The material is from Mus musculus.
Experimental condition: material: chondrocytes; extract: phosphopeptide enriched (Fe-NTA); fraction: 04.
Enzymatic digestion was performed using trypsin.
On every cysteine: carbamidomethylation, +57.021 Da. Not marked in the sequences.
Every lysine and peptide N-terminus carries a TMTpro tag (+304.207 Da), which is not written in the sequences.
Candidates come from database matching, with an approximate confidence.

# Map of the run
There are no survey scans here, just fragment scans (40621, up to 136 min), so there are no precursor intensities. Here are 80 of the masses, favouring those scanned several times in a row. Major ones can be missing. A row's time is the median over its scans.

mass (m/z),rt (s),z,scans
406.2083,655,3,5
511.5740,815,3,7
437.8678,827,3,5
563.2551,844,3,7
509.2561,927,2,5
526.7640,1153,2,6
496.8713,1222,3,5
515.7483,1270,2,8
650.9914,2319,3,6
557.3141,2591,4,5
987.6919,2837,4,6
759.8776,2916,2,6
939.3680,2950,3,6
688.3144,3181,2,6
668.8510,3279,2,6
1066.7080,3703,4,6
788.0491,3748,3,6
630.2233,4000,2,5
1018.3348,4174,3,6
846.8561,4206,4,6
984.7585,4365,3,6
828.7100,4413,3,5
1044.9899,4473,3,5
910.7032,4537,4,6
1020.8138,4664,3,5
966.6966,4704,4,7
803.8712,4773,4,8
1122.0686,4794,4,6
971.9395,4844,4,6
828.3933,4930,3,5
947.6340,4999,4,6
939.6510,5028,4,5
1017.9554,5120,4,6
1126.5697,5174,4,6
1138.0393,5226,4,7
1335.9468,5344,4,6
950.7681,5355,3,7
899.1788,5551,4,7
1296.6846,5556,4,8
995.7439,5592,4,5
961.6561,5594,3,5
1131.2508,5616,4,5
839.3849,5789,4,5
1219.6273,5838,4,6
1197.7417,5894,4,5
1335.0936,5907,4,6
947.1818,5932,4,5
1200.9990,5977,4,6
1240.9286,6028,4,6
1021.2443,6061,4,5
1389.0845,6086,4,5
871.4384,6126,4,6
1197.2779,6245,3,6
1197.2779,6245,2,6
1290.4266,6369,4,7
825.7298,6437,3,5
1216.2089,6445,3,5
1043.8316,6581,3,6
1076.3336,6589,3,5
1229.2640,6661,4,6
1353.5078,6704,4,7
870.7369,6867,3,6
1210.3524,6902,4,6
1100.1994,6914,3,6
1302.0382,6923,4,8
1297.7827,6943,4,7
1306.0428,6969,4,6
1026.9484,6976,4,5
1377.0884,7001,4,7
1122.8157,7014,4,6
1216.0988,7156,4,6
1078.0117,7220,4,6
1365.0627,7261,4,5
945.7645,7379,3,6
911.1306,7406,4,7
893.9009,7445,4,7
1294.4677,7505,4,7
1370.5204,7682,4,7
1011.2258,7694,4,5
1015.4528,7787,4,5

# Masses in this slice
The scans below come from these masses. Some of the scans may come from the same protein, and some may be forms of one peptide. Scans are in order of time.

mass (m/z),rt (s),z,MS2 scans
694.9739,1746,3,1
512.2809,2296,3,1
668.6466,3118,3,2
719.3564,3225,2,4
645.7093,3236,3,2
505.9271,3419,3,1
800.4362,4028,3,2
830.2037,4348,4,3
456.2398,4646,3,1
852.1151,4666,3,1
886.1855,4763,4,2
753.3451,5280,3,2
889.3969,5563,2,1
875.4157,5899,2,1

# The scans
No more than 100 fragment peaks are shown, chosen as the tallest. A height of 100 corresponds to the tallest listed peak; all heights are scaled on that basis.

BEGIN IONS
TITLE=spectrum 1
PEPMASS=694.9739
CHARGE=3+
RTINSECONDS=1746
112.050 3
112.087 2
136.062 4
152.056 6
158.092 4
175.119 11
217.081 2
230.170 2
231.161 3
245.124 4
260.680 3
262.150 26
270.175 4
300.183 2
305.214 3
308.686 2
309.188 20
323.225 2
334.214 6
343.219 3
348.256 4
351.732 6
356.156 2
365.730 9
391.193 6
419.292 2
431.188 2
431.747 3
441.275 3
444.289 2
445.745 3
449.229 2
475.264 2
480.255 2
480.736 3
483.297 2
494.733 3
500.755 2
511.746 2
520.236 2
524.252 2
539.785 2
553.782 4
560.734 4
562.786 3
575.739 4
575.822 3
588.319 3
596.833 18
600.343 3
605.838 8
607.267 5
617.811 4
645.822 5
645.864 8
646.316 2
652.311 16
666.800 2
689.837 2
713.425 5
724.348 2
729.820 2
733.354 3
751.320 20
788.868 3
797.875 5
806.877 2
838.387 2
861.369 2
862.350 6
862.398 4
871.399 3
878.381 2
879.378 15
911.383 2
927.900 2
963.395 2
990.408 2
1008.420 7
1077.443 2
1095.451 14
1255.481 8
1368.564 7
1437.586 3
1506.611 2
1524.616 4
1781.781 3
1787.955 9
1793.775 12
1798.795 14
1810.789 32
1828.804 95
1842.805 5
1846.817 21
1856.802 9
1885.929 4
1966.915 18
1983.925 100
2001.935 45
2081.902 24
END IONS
Top candidate: RSS[+79.9663]LCSEQGSSEESR 85%; or RS[+79.9663]SLCSEQGSSEESR 15%
The site of the modification is ambiguous.
Source protein: Kinesin-like protein KIF7 (Kif7, B7ZNG0)
Peak assignments, taking the likeliest candidate:
m/z 175.119: y1+
m/z 262.150: y2+
m/z 391.193: y3+
m/z 520.236: y4+
m/z 607.267: y5+
m/z 751.320: y7+
m/z 879.378: y8+
m/z 1008.420: y9+
m/z 1095.451: y10+
m/z 1255.481: y11+
m/z 1368.564: y12+
m/z 231.161: b1++
m/z 494.733: b5++
m/z 666.800: b8++
m/z 911.383: b13++
m/z 158.092: y1-NH3+
m/z 245.124: y2-NH3+
m/z 861.369: y8-H2O+
m/z 862.350: y8-NH3+
m/z 431.188: y8-H2O++
m/z 990.408: y9-H2O+
m/z 1077.443: y10-H2O+
m/z 1437.586: y13-H3PO4+
m/z 1524.616: y14-H3PO4+
m/z 309.188: b3-H3PO4++
m/z 365.730: b4-H3PO4++
m/z 445.745: b5-H3PO4++
m/z 553.782: b7-H3PO4++
m/z 617.811: b8-H3PO4++
m/z 646.316: b9-H3PO4++
m/z 689.837: b10-H3PO4++
m/z 729.820: b10-H2O++
m/z 733.354: b11-H3PO4++
m/z 797.875: b12-H3PO4++
m/z 862.398: b13-H3PO4++
m/z 112.087: immonium R-NH3
m/z 305.214: tag ion

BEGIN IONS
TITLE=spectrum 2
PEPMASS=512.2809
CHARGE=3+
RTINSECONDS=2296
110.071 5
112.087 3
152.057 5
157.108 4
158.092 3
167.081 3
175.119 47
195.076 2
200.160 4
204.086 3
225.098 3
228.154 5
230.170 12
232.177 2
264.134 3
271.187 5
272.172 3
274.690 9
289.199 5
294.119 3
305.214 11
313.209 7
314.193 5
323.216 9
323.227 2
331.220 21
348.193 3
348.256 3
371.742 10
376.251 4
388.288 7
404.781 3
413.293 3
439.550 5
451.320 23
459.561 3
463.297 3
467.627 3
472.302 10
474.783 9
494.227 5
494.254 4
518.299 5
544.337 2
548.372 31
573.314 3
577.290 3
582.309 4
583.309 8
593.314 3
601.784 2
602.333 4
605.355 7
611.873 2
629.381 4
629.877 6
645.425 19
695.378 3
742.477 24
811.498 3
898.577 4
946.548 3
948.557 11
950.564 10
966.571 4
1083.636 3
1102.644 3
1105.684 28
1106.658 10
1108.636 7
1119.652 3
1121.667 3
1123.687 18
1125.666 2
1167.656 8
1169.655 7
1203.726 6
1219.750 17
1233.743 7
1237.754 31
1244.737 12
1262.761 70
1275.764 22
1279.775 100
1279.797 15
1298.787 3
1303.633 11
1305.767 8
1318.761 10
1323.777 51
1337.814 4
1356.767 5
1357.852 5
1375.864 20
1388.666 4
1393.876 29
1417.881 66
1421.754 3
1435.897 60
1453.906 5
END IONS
Top candidate: RFS[+79.9663]DPPK 75%
Source protein: SAM and SH3 domain-containing protein 1 (Sash1, P59808), if the peptide is right
Peak assignments:
m/z 451.320: y1+
m/z 548.372: y2+
m/z 274.690: y2++
m/z 645.425: y3+
m/z 323.216: y3++
m/z 112.087: immonium R-NH3
m/z 305.214: tag ion

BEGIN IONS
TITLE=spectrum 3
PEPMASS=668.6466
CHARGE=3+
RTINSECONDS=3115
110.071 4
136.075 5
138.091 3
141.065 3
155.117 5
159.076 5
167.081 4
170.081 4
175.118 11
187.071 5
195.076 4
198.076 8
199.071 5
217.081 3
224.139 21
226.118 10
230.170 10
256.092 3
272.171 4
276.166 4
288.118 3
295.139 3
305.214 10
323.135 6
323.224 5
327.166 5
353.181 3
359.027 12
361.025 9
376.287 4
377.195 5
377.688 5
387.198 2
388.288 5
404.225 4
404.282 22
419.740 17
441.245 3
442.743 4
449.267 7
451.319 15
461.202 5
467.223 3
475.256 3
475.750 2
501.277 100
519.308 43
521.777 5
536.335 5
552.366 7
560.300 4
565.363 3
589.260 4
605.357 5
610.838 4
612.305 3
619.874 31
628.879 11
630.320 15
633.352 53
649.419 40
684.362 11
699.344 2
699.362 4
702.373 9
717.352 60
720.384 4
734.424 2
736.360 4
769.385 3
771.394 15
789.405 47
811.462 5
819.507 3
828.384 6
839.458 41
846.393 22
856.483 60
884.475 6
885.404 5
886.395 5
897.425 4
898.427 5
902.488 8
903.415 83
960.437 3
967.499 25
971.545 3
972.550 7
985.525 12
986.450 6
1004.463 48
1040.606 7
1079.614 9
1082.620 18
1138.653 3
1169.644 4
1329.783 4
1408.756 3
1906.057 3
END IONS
Top candidate: VDNSS[+79.9663]LTGESEPQTR 95%
Source protein: Sodium/potassium-transporting ATPase subunit alpha-1 (Atp1a1, Q8VDN2) (or a close relative)
Peak assignments:
m/z 175.118: y1+
m/z 276.166: y2+
m/z 404.225: y3+
m/z 501.277: y4+
m/z 630.320: y5+
m/z 717.352: y6+
m/z 846.393: y7+
m/z 903.415: y8+
m/z 1004.463: y9+
m/z 404.282: b1+
m/z 519.308: b2+
m/z 633.352: b3+
m/z 720.384: b4+
m/z 387.198: y3-NH3+
m/z 612.305: y5-H2O+
m/z 699.344: y6-H2O+
m/z 828.384: y7-H2O+
m/z 885.404: y8-H2O+
m/z 886.395: y8-NH3+
m/z 986.450: y9-H2O+
m/z 702.373: b4-H2O+
m/z 789.405: b5-H3PO4+
m/z 902.488: b6-H3PO4+
m/z 376.287: a1+
m/z 605.357: a3+
m/z 141.065: int. TG-H2O
m/z 159.076: int. TG
m/z 187.071: int. GE
m/z 199.071: int. ES-H2O
m/z 217.081: int. ES
m/z 226.118: int. PQ
m/z 288.118: int. TGE
m/z 327.166: int. PQT
m/z 305.214: tag ion

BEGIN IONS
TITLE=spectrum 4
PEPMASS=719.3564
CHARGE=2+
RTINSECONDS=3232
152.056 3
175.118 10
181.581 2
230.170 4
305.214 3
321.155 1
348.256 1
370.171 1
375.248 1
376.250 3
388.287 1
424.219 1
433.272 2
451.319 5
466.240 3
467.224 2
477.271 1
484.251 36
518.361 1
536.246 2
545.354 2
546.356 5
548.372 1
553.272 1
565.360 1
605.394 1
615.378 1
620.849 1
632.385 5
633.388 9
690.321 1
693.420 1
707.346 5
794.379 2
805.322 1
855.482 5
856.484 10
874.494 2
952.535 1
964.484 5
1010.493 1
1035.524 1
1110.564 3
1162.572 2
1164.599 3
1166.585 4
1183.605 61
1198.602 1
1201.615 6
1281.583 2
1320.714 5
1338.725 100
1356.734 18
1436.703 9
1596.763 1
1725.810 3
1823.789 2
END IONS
Top candidate: AGLSPGS[+79.9663]PPDR 99%
Source protein: Kinesin-like protein KIF7 (Kif7, B7ZNG0)
Peak assignments:
m/z 175.118: y1+
m/z 484.251: y4+
m/z 805.322: y7+
m/z 376.250: b1+
m/z 433.272: b2+
m/z 546.356: b3+
m/z 633.388: b4+
m/z 370.171: y3-NH3+
m/z 466.240: y4-H2O+
m/z 467.224: y4-NH3+
m/z 553.272: y5-H3PO4+
m/z 707.346: y7-H3PO4+
m/z 794.379: y8-H3PO4+
m/z 964.484: y10-H3PO4+
m/z 615.378: b4-H2O+
m/z 856.484: b7-H3PO4+
m/z 348.256: a1+
m/z 518.361: a3+
m/z 605.394: a4+
m/z 305.214: tag ion

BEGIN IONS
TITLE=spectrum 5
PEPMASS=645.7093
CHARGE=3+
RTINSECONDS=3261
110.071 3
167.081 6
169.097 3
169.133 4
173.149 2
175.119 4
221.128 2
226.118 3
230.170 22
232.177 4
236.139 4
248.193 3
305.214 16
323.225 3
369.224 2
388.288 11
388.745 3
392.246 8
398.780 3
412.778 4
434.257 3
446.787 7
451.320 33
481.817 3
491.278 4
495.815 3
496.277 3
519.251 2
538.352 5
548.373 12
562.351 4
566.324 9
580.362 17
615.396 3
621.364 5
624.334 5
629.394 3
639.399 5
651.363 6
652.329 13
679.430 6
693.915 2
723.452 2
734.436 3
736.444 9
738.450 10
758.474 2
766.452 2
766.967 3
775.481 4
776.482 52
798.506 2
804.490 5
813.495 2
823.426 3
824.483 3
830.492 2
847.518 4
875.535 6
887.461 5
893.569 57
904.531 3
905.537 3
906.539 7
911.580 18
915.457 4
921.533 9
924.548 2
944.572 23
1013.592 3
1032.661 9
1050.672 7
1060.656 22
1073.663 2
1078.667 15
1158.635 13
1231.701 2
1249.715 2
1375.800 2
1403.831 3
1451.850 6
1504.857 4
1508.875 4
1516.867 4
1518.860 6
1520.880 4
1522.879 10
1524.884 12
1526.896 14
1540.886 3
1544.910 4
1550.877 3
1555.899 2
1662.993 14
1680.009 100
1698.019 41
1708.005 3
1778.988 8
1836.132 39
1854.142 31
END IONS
Top candidate: SKS[+79.9663]PAPVEK 99%
Source protein: Zinc finger protein 608 (Znf608, Q56A10)
Peak assignments:
m/z 451.320: y1+
m/z 580.362: y2+
m/z 679.430: y3+
m/z 776.482: y4+
m/z 388.745: y4++
m/z 847.518: y5+
m/z 944.572: y6+
m/z 392.246: b1+
m/z 412.778: b2++
m/z 496.277: b3++
m/z 562.351: y2-H2O+
m/z 758.474: y4-H2O+
m/z 830.492: y5-NH3+
m/z 1013.592: y7-H3PO4+
m/z 723.452: y8-H3PO4++
m/z 893.569: b3-H3PO4+
m/z 495.815: b4-H3PO4++
m/z 629.394: b7-H3PO4++
m/z 693.915: b8-H3PO4++
m/z 305.214: tag ion

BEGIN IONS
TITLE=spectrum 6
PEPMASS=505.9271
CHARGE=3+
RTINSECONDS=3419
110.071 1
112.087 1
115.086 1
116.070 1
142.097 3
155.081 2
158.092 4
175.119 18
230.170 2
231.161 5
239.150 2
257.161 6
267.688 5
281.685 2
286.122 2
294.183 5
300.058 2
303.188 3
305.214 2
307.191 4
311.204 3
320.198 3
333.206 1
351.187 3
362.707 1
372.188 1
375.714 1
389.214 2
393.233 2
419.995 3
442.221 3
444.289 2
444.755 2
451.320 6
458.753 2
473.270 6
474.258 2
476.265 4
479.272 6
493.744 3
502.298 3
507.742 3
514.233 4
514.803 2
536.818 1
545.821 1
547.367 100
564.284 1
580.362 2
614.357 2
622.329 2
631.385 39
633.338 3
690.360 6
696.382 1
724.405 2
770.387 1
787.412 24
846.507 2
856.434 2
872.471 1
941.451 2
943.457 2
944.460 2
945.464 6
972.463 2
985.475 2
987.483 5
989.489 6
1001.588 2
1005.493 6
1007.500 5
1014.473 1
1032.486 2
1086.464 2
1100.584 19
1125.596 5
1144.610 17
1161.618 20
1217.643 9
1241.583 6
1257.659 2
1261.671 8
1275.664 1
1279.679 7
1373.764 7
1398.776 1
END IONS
Top candidate: RTS[+79.9663]PGMIDVR 98%
Source protein: Kinesin-like protein KIF7 (Kif7, B7ZNG0)
Peak assignments:
m/z 175.119: y1+
m/z 389.214: y3+
m/z 502.298: y4+
m/z 633.338: y5+
m/z 690.360: y6+
m/z 787.412: y7+
m/z 231.161: b1++
m/z 281.685: b2++
m/z 442.221: b5++
m/z 1014.473: b6+
m/z 507.742: b6++
m/z 564.284: b7++
m/z 158.092: y1-NH3+
m/z 257.161: y2-NH3+
m/z 372.188: y3-NH3+
m/z 770.387: y7-NH3+
m/z 856.434: y8-H3PO4+
m/z 631.385: b3-H3PO4+
m/z 393.233: b5-H3PO4++
m/z 458.753: b6-H3PO4++
m/z 1144.610: b8-H3PO4+
m/z 473.270: p-H3PO4+++
m/z 286.122: int. PGM
m/z 514.233: int. PGMID
m/z 112.087: immonium R-NH3
m/z 305.214: tag ion

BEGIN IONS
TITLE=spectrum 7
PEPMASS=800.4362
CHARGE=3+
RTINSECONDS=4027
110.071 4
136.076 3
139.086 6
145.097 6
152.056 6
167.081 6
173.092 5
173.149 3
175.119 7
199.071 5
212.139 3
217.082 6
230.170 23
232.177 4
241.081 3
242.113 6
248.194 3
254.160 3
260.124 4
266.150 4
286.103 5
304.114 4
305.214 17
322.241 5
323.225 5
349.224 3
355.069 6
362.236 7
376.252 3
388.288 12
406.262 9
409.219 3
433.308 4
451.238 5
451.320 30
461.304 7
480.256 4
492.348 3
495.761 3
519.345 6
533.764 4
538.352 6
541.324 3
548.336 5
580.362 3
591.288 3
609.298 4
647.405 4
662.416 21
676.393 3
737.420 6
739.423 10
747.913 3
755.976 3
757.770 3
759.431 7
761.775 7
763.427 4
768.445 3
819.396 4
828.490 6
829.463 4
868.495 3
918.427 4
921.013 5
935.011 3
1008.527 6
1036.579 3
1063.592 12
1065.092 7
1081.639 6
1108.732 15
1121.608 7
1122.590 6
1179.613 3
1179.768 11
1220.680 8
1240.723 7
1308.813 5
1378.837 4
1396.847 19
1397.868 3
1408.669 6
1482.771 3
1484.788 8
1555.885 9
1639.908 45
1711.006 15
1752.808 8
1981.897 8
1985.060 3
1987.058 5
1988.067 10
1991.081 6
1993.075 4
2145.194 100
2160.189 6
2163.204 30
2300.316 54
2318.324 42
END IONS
Top candidate: GVSQSSSALVPRPS[+79.9663]PNK 99%
Source protein: Junctophilin-1 (Jph1, Q9ET80)
Peak assignments:
m/z 451.320: y1+
m/z 662.416: y3+
m/z 1179.613: y7+
m/z 362.236: b1+
m/z 461.304: b2+
m/z 548.336: b3+
m/z 676.393: b4+
m/z 763.427: b5+
m/z 1008.527: b8+
m/z 1121.608: b9+
m/z 1220.680: b10+
m/z 737.420: b12++
m/z 828.490: y5-H3PO4+
m/z 1081.639: y7-H3PO4+
m/z 541.324: y7-H3PO4++
m/z 647.405: y9-H3PO4++
m/z 921.013: y15-H3PO4++
m/z 1639.908: b14-H3PO4+
m/z 433.308: a2+
m/z 305.214: tag ion

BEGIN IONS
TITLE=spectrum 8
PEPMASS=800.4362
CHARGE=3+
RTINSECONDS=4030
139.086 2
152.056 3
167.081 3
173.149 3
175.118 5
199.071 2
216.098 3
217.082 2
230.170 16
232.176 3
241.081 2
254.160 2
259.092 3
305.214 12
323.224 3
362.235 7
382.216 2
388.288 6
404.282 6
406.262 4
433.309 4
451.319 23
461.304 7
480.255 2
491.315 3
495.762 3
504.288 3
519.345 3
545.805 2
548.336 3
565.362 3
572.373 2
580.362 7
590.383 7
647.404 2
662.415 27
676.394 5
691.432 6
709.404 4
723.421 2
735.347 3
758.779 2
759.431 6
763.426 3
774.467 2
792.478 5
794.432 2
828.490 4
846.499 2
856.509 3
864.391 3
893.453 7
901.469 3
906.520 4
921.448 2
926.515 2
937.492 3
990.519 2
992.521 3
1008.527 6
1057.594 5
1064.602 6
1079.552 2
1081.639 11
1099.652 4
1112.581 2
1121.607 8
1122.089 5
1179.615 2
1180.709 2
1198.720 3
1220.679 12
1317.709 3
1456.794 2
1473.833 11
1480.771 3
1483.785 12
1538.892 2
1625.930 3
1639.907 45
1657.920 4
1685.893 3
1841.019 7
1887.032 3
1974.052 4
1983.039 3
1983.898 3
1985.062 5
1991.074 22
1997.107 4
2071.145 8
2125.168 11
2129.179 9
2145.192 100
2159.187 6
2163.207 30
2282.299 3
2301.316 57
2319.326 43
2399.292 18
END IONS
Same precursor as scan 7 and at about the same time. The peaks in common include that scan's b4+, b5+, b8+, b9+, b10+, y1+, y3+ and y7+.
Top candidate: GVSQSSSALVPRPS[+79.9663]PNK 99%
Source protein: Junctophilin-1 (Jph1, Q9ET80)
Peak assignments:
m/z 451.319: y1+
m/z 565.362: y2+
m/z 662.415: y3+
m/z 1179.615: y7+
m/z 362.235: b1+
m/z 461.304: b2+
m/z 548.336: b3+
m/z 676.394: b4+
m/z 763.426: b5+
m/z 937.492: b7+
m/z 1008.527: b8+
m/z 1121.607: b9+
m/z 1220.679: b10+
m/z 1473.833: b12+
m/z 828.490: y5-H3PO4+
m/z 1081.639: y7-H3PO4+
m/z 1180.709: y8-H3PO4+
m/z 647.404: y9-H3PO4++
m/z 1538.892: y12-H3PO4+
m/z 1625.930: y13-H3PO4+
m/z 1841.019: y15-H3PO4+
m/z 990.519: b8-H2O+
m/z 1456.794: b12-NH3+
m/z 1639.907: b14-H3PO4+
m/z 433.309: a2+
m/z 794.432: p-H2O+++
m/z 2399.292: p+
m/z 305.214: tag ion

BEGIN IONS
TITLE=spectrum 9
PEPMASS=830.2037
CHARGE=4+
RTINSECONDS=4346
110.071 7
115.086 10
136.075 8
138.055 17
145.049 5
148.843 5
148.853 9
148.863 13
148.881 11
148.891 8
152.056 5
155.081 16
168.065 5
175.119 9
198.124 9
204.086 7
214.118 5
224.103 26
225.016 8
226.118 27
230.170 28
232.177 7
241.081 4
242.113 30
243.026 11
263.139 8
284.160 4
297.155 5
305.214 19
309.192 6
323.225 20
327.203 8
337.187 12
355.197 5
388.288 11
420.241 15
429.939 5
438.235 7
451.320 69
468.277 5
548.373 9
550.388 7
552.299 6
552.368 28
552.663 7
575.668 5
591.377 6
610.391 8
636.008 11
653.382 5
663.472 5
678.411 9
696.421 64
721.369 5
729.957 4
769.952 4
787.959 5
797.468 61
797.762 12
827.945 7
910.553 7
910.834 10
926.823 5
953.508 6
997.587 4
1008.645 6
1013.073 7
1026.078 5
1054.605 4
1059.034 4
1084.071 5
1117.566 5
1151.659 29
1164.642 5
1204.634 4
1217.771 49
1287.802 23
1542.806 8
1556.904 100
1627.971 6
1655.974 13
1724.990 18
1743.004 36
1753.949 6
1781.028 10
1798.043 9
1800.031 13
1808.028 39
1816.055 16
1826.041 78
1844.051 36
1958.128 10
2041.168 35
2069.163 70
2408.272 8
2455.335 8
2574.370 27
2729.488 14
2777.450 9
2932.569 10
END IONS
Top candidate: DKRPLS[+79.9663]GPDVSTPQPGSLTSGTK 90%; or DKRPLSGPDVS[+79.9663]TPQPGSLTSGTK 5%
The site of the modification is ambiguous.
Source protein: Serine/threonine-protein kinase PAK 4 (Pak4, Q8BTW9)
Peak assignments, taking the likeliest candidate:
m/z 451.320: y1+
m/z 552.368: y2+
m/z 696.421: y4+
m/z 797.468: y5+
m/z 910.553: y6+
m/z 997.587: y7+
m/z 1054.605: y8+
m/z 1151.659: y9+
m/z 420.241: b1+
m/z 1008.645: b3+
m/z 827.945: b9++
m/z 552.299: b9+++
m/z 1753.949: b10+
m/z 1084.071: b14++
m/z 1204.634: b17++
m/z 591.377: y3-H2O+
m/z 678.411: y4-H2O+
m/z 1287.802: b6-H3PO4+
m/z 1556.904: b9-H3PO4+
m/z 1655.974: b10-H3PO4+
m/z 1743.004: b11-H3PO4+
m/z 1844.051: b12-H3PO4+
m/z 2069.163: b14-H3PO4+
m/z 155.081: int. GP
m/z 198.124: int. PQ-CO
m/z 224.103: int. PGS-H2O
m/z 226.118: int. PQ
m/z 242.113: int. PGS
m/z 355.197: int. PGSL
m/z 305.214: tag ion

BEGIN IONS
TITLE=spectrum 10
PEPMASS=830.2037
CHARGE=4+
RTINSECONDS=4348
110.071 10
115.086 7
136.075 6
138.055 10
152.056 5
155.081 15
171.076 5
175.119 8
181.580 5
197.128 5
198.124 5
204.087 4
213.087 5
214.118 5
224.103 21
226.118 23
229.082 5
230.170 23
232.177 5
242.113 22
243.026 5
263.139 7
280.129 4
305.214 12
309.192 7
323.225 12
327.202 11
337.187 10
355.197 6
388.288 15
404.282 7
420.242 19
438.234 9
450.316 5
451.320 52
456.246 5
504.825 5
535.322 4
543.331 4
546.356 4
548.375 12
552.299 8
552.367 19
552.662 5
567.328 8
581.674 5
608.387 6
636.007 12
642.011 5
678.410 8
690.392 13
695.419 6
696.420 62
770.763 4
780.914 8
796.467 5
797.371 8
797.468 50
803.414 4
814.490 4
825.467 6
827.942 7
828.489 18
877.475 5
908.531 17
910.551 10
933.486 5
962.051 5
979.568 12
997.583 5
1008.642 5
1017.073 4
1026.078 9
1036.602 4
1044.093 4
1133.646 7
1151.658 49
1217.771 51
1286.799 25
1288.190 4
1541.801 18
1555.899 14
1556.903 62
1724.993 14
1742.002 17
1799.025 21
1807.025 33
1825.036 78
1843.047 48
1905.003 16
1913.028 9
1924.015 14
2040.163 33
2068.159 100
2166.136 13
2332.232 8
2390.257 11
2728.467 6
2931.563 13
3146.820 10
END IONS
The same precursor as scan 9 and at about the same time. The peaks in common include scan 9's b9+++, y1+, y2+, y4+, y5+, y6+, y7+ and y9+.
Top candidate: DKRPLS[+79.9663]GPDVSTPQPGSLTSGTK 99%
Source protein: Serine/threonine-protein kinase PAK 4 (Pak4, Q8BTW9)
Peak assignments:
m/z 451.320: y1+
m/z 552.367: y2+
m/z 696.420: y4+
m/z 797.468: y5+
m/z 910.551: y6+
m/z 997.583: y7+
m/z 1151.658: y9+
m/z 420.242: b1+
m/z 1008.642: b3+
m/z 504.825: b3++
m/z 827.942: b9++
m/z 552.299: b9+++
m/z 877.475: b10++
m/z 803.414: b17+++
m/z 678.410: y4-H2O+
m/z 979.568: y7-H2O+
m/z 1036.602: y8-H2O+
m/z 1133.646: y9-H2O+
m/z 567.328: y9-H2O++
m/z 1556.903: b9-H3PO4+
m/z 828.489: b10-H3PO4++
m/z 1924.015: b12-H2O+
m/z 224.103: int. PGS-H2O
m/z 242.113: int. PGS
m/z 355.197: int. PGSL
m/z 456.246: int. PGSLT
m/z 305.214: tag ion

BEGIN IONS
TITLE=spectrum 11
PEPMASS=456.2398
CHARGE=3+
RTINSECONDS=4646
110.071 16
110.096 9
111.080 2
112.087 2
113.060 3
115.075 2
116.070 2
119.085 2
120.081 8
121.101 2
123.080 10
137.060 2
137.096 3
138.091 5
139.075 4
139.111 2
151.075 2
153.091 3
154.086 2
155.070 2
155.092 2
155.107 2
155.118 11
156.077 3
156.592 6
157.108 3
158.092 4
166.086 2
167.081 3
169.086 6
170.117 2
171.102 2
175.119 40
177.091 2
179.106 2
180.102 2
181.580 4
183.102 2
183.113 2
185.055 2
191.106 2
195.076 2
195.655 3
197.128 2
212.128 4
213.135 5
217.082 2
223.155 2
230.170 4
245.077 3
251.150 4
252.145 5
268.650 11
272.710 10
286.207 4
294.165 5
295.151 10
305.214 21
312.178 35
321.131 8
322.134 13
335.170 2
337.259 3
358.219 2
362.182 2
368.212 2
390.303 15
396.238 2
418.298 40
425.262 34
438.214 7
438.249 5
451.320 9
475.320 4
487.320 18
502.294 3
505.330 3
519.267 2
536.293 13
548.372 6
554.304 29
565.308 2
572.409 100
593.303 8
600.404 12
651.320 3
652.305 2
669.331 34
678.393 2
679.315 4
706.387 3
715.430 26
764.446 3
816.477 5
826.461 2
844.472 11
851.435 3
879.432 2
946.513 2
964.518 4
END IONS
Top candidate: LS[+79.9663]LDELHR 99%
Source protein: Sodium/potassium-transporting ATPase subunit alpha-1 (Atp1a1, Q8VDN2)
Peak assignments:
m/z 175.119: y1+
m/z 312.178: y2+
m/z 156.592: y2++
m/z 425.262: y3+
m/z 213.135: y3++
m/z 554.304: y4+
m/z 669.331: y5+
m/z 335.170: y5++
m/z 418.298: b1+
m/z 157.108: y1-H2O+
m/z 158.092: y1-NH3+
m/z 294.165: y2-H2O+
m/z 295.151: y2-NH3+
m/z 536.293: y4-H2O+
m/z 268.650: y4-H2O++
m/z 651.320: y5-H2O+
m/z 652.305: y5-NH3+
m/z 851.435: y7-H3PO4+
m/z 487.320: b2-H3PO4+
m/z 600.404: b3-H3PO4+
m/z 715.430: b4-H3PO4+
m/z 844.472: b5-H3PO4+
m/z 390.303: a1+
m/z 217.082: int. DE-CO
m/z 223.155: int. LH-CO
m/z 245.077: int. DE
m/z 251.150: int. LH
m/z 110.071: immonium H
m/z 112.087: immonium R-NH3
m/z 305.214: tag ion

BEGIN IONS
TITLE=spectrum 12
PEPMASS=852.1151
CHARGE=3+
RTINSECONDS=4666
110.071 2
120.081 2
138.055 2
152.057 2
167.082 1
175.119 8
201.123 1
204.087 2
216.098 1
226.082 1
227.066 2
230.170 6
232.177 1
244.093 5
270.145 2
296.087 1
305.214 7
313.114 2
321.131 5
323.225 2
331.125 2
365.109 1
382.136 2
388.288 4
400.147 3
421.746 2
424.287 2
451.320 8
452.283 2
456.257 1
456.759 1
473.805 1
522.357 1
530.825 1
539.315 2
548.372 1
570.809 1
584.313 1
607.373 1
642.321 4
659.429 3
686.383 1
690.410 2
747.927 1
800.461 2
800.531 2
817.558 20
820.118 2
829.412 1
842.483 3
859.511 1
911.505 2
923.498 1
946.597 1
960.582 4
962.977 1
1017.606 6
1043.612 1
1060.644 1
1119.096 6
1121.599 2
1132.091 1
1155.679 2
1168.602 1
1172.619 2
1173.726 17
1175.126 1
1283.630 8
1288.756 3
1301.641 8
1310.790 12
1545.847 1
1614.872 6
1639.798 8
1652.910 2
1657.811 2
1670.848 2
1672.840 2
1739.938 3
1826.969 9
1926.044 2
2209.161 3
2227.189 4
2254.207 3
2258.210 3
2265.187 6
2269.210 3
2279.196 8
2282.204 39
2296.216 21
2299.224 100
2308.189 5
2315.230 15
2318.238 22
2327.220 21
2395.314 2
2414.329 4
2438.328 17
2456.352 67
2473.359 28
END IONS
Top candidate: FSFRS[+79.9663]QEDLNEPIKR 99%
Source protein: CLIP-associating protein 1 (Clasp1, A0A087WNW8)
Peak assignments:
m/z 175.119: y1+
m/z 817.558: y4+
m/z 946.597: y5+
m/z 473.805: y5++
m/z 1060.644: y6+
m/z 530.825: y6++
m/z 1173.726: y7+
m/z 1288.756: y8+
m/z 1545.847: y10+
m/z 452.283: b1+
m/z 539.315: b2+
m/z 686.383: b3+
m/z 842.483: b4+
m/z 421.746: b4++
m/z 800.531: y4-NH3+
m/z 1043.612: y6-NH3+
m/z 1614.872: y11-H3PO4+
m/z 911.505: b5-H3PO4+
m/z 456.257: b5-H3PO4++
m/z 1168.602: b7-H3PO4+
m/z 1283.630: b8-H3PO4+
m/z 642.321: b8-H3PO4++
m/z 1639.798: b11-H3PO4+
m/z 424.287: a1+
m/z 120.081: immonium F
m/z 305.214: tag ion
m/z 456.759: b5-H3PO4++ isotope

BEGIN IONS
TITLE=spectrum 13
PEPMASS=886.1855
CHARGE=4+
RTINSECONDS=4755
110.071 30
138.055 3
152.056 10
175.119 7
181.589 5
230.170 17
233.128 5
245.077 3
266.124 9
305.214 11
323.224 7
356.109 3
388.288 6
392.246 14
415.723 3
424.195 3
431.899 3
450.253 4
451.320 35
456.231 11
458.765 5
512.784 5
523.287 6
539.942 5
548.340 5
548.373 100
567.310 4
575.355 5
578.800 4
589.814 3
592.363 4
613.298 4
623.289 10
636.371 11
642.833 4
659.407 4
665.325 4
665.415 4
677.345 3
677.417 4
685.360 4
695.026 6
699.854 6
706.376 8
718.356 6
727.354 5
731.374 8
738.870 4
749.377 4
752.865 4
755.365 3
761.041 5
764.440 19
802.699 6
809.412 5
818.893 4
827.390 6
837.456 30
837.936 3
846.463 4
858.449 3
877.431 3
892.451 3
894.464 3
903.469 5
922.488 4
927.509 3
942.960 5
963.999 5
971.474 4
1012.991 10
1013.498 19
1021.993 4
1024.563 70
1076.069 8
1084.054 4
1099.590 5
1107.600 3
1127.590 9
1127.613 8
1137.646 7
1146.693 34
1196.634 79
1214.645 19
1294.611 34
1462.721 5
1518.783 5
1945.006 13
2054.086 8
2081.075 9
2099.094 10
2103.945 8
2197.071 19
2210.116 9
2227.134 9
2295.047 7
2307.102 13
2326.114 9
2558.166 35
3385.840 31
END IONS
Top candidate: no reliable match

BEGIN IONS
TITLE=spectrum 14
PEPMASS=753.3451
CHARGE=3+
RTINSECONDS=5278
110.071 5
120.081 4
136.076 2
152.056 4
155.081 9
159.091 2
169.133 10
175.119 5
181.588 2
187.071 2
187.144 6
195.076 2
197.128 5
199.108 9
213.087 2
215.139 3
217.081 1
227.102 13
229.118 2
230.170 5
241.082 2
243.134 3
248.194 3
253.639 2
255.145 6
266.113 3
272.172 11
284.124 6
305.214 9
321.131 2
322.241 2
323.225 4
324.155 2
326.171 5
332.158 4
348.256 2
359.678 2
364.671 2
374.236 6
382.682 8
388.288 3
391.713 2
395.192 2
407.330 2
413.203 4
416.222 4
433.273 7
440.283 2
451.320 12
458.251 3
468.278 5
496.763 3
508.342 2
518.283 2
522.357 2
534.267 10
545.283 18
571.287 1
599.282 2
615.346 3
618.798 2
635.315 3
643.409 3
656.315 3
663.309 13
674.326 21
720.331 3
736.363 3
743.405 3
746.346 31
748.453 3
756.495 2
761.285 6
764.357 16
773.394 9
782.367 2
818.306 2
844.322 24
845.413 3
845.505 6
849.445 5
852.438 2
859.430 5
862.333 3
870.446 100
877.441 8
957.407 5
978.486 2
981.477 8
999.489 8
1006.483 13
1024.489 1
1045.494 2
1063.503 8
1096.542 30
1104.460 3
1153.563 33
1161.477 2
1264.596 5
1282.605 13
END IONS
Top candidate: S[+79.9663]CETLEGPEPVESWPR via the M+1 peak 99%
Source protein: SAM and SH3 domain-containing protein 1 (Sash1, P59808)
Peak assignments:
m/z 175.119: y1+
m/z 272.172: y2+
m/z 458.251: y3+
m/z 545.283: y4+
m/z 674.326: y5+
m/z 773.394: y6+
m/z 870.446: y7+
m/z 999.489: y8+
m/z 1096.542: y9+
m/z 1153.563: y10+
m/z 1282.605: y11+
m/z 761.285: b3+
m/z 862.333: b4+
m/z 1104.460: b6+
m/z 1161.477: b7+
m/z 255.145: y2-NH3+
m/z 656.315: y5-H2O+
m/z 852.438: y7-H2O+
m/z 981.477: y8-H2O+
m/z 1264.596: y11-H2O+
m/z 534.267: b2-H3PO4+
m/z 663.309: b3-H3PO4+
m/z 764.357: b4-H3PO4+
m/z 844.322: b4-H2O+
m/z 877.441: b5-H3PO4+
m/z 957.407: b5-H2O+
m/z 1006.483: b6-H3PO4+
m/z 1063.503: b7-H3PO4+
m/z 155.081: int. GP
m/z 169.133: int. PV-CO
m/z 187.071: int. EG
m/z 187.144: int. TL-CO
m/z 197.128: int. PV
m/z 199.108: int. PE-CO
m/z 215.139: int. TL
m/z 217.081: int. ES
m/z 227.102: int. PE
m/z 229.118: int. VE
m/z 243.134: int. LE
m/z 266.113: int. EGP-H2O
m/z 284.124: int. EGP
m/z 324.155: int. PEP
m/z 326.171: int. EPV
m/z 413.203: int. PVES
m/z 599.282: int. PVESW
m/z 159.091: immonium W
m/z 305.214: tag ion

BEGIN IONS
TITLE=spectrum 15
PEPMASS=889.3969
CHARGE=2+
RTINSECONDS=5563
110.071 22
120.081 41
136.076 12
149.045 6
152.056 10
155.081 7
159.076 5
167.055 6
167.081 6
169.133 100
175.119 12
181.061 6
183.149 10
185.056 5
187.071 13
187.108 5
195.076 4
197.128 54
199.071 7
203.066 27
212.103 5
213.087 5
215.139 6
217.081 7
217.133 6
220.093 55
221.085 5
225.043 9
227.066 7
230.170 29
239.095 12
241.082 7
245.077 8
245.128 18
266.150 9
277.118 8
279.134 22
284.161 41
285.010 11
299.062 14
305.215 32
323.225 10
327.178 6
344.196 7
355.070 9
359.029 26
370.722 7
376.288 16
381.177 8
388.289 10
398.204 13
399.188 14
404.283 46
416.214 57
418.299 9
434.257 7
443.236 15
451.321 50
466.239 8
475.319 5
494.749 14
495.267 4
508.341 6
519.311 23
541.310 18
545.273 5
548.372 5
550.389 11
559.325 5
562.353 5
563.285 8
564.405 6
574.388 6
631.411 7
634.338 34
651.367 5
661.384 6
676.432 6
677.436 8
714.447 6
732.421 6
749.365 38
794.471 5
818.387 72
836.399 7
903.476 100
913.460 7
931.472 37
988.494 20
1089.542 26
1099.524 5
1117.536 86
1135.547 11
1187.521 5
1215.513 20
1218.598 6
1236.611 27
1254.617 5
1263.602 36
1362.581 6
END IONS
Top candidate: VDDDS[+79.9663]LGEFPVSN 99%
Source protein: Zinc finger protein ubi-d4 (Dpf2, Q61103)
Peak assignments:
m/z 220.093: y2+
m/z 416.214: y4+
m/z 563.285: y5+
m/z 404.283: b1+
m/z 519.311: b2+
m/z 634.338: b3+
m/z 749.365: b4+
m/z 1215.513: b8+
m/z 1362.581: b9+
m/z 203.066: y2-NH3+
m/z 398.204: y4-H2O+
m/z 399.188: y4-NH3+
m/z 545.273: y5-H2O+
m/z 818.387: b5-H3PO4+
m/z 931.472: b6-H3PO4+
m/z 988.494: b7-H3PO4+
m/z 1117.536: b8-H3PO4+
m/z 376.288: a1+
m/z 1187.521: a8+
m/z 266.150: int. PVS-H2O
m/z 284.161: int. PVS
m/z 344.196: int. FPV
m/z 120.081: immonium F
m/z 305.215: tag ion

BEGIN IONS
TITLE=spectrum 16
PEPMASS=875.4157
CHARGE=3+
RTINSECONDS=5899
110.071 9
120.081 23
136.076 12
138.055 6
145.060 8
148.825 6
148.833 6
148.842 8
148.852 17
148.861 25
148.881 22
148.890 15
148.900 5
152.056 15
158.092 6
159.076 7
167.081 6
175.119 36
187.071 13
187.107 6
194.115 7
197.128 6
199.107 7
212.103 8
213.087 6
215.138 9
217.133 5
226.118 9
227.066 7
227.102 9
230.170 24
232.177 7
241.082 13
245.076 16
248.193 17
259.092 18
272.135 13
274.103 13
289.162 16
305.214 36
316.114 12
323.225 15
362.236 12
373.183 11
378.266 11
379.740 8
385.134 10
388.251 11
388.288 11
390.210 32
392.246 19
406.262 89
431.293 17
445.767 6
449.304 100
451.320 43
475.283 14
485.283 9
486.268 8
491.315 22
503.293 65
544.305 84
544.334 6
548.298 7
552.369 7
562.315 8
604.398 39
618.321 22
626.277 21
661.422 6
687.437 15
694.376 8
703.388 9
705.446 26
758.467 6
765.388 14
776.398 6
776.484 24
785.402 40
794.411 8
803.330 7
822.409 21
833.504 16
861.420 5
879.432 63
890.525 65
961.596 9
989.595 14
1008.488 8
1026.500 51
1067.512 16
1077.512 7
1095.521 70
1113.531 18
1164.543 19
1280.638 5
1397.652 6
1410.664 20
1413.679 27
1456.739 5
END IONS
Top candidate: GLGS[+79.9663]LSHGRTCSFGGFDLTNR via the M+1 peak 65%; or GLGSLS[+79.9663]HGRTCSFGGFDLTNR via the M+1 peak 30%
The site of the modification is ambiguous.
Source protein: SAM and SH3 domain-containing protein 1 (Sash1, P59808)
Peak assignments, taking the likeliest candidate:
m/z 175.119: y1+
m/z 289.162: y2+
m/z 390.210: y3+
m/z 503.293: y4+
m/z 618.321: y5+
m/z 765.388: y6+
m/z 822.409: y7+
m/z 879.432: y8+
m/z 1026.500: y9+
m/z 1113.531: y10+
m/z 362.236: b1+
m/z 158.092: y1-NH3+
m/z 272.135: y2-NH3+
m/z 373.183: y3-NH3+
m/z 485.283: y4-H2O+
m/z 486.268: y4-NH3+
m/z 861.420: y8-H2O+
m/z 1008.488: y9-H2O+
m/z 1095.521: y10-H2O+
m/z 794.411: b5-H2O+
m/z 110.071: immonium H
m/z 120.081: immonium F
m/z 305.214: tag ion

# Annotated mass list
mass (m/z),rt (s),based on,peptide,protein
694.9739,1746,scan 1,RSS[+79.9663]LCSEQGSSEESR (site uncertain),Kif7
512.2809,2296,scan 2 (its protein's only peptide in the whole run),RFS[+79.9663]DPPK (uncertain),"Sash1, if the peptide is right (rests on one peptide)"
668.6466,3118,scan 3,VDNSS[+79.9663]LTGESEPQTR,Atp1a1 (or a close relative)
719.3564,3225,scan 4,AGLSPGS[+79.9663]PPDR,Kif7
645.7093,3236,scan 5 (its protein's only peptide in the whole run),SKS[+79.9663]PAPVEK,Znf608 (rests on one peptide)
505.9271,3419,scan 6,RTS[+79.9663]PGMIDVR,Kif7
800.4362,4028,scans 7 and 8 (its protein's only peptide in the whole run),GVSQSSSALVPRPS[+79.9663]PNK,Jph1 (rests on one peptide)
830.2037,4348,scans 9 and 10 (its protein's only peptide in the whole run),DKRPLS[+79.9663]GPDVSTPQPGSLTSGTK,Pak4 (rests on one peptide)
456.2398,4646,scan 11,LS[+79.9663]LDELHR,Atp1a1
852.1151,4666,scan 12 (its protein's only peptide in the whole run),FSFRS[+79.9663]QEDLNEPIKR,Clasp1 (rests on one peptide)
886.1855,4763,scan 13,unknown,-
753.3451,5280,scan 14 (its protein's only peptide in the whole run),S[+79.9663]CETLEGPEPVESWPR via the M+1 peak,Sash1 (rests on one peptide)
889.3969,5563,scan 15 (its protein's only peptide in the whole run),VDDDS[+79.9663]LGEFPVSN,Dpf2 (rests on one peptide)
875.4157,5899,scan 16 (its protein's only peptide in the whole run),GLGS[+79.9663]LSHGRTCSFGGFDLTNR via the M+1 peak (site uncertain),Sash1 (rests on one peptide)

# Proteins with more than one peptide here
- Scans 1, 4 and 6: 3 peptides of Kinesin-like protein KIF7 (Kif7, B7ZNG0). These scans cover residues 656-666, 1285-1299 and 1335-1344 of its 1348 residues.
- Scans 3 and 11: 2 peptides of Sodium/potassium-transporting ATPase subunit alpha-1 (Atp1a1, Q8VDN2). These scans cover residues 46-53 and 213-227 of its 1023 residues. 1 of the peptides could also come from a close relative.
- Scans 14 and 16: 2 peptides of SAM and SH3 domain-containing protein 1 (Sash1, P59808). These scans cover residues 389-409 and 813-828 of its 1230 residues. Scan 2 may belong here too.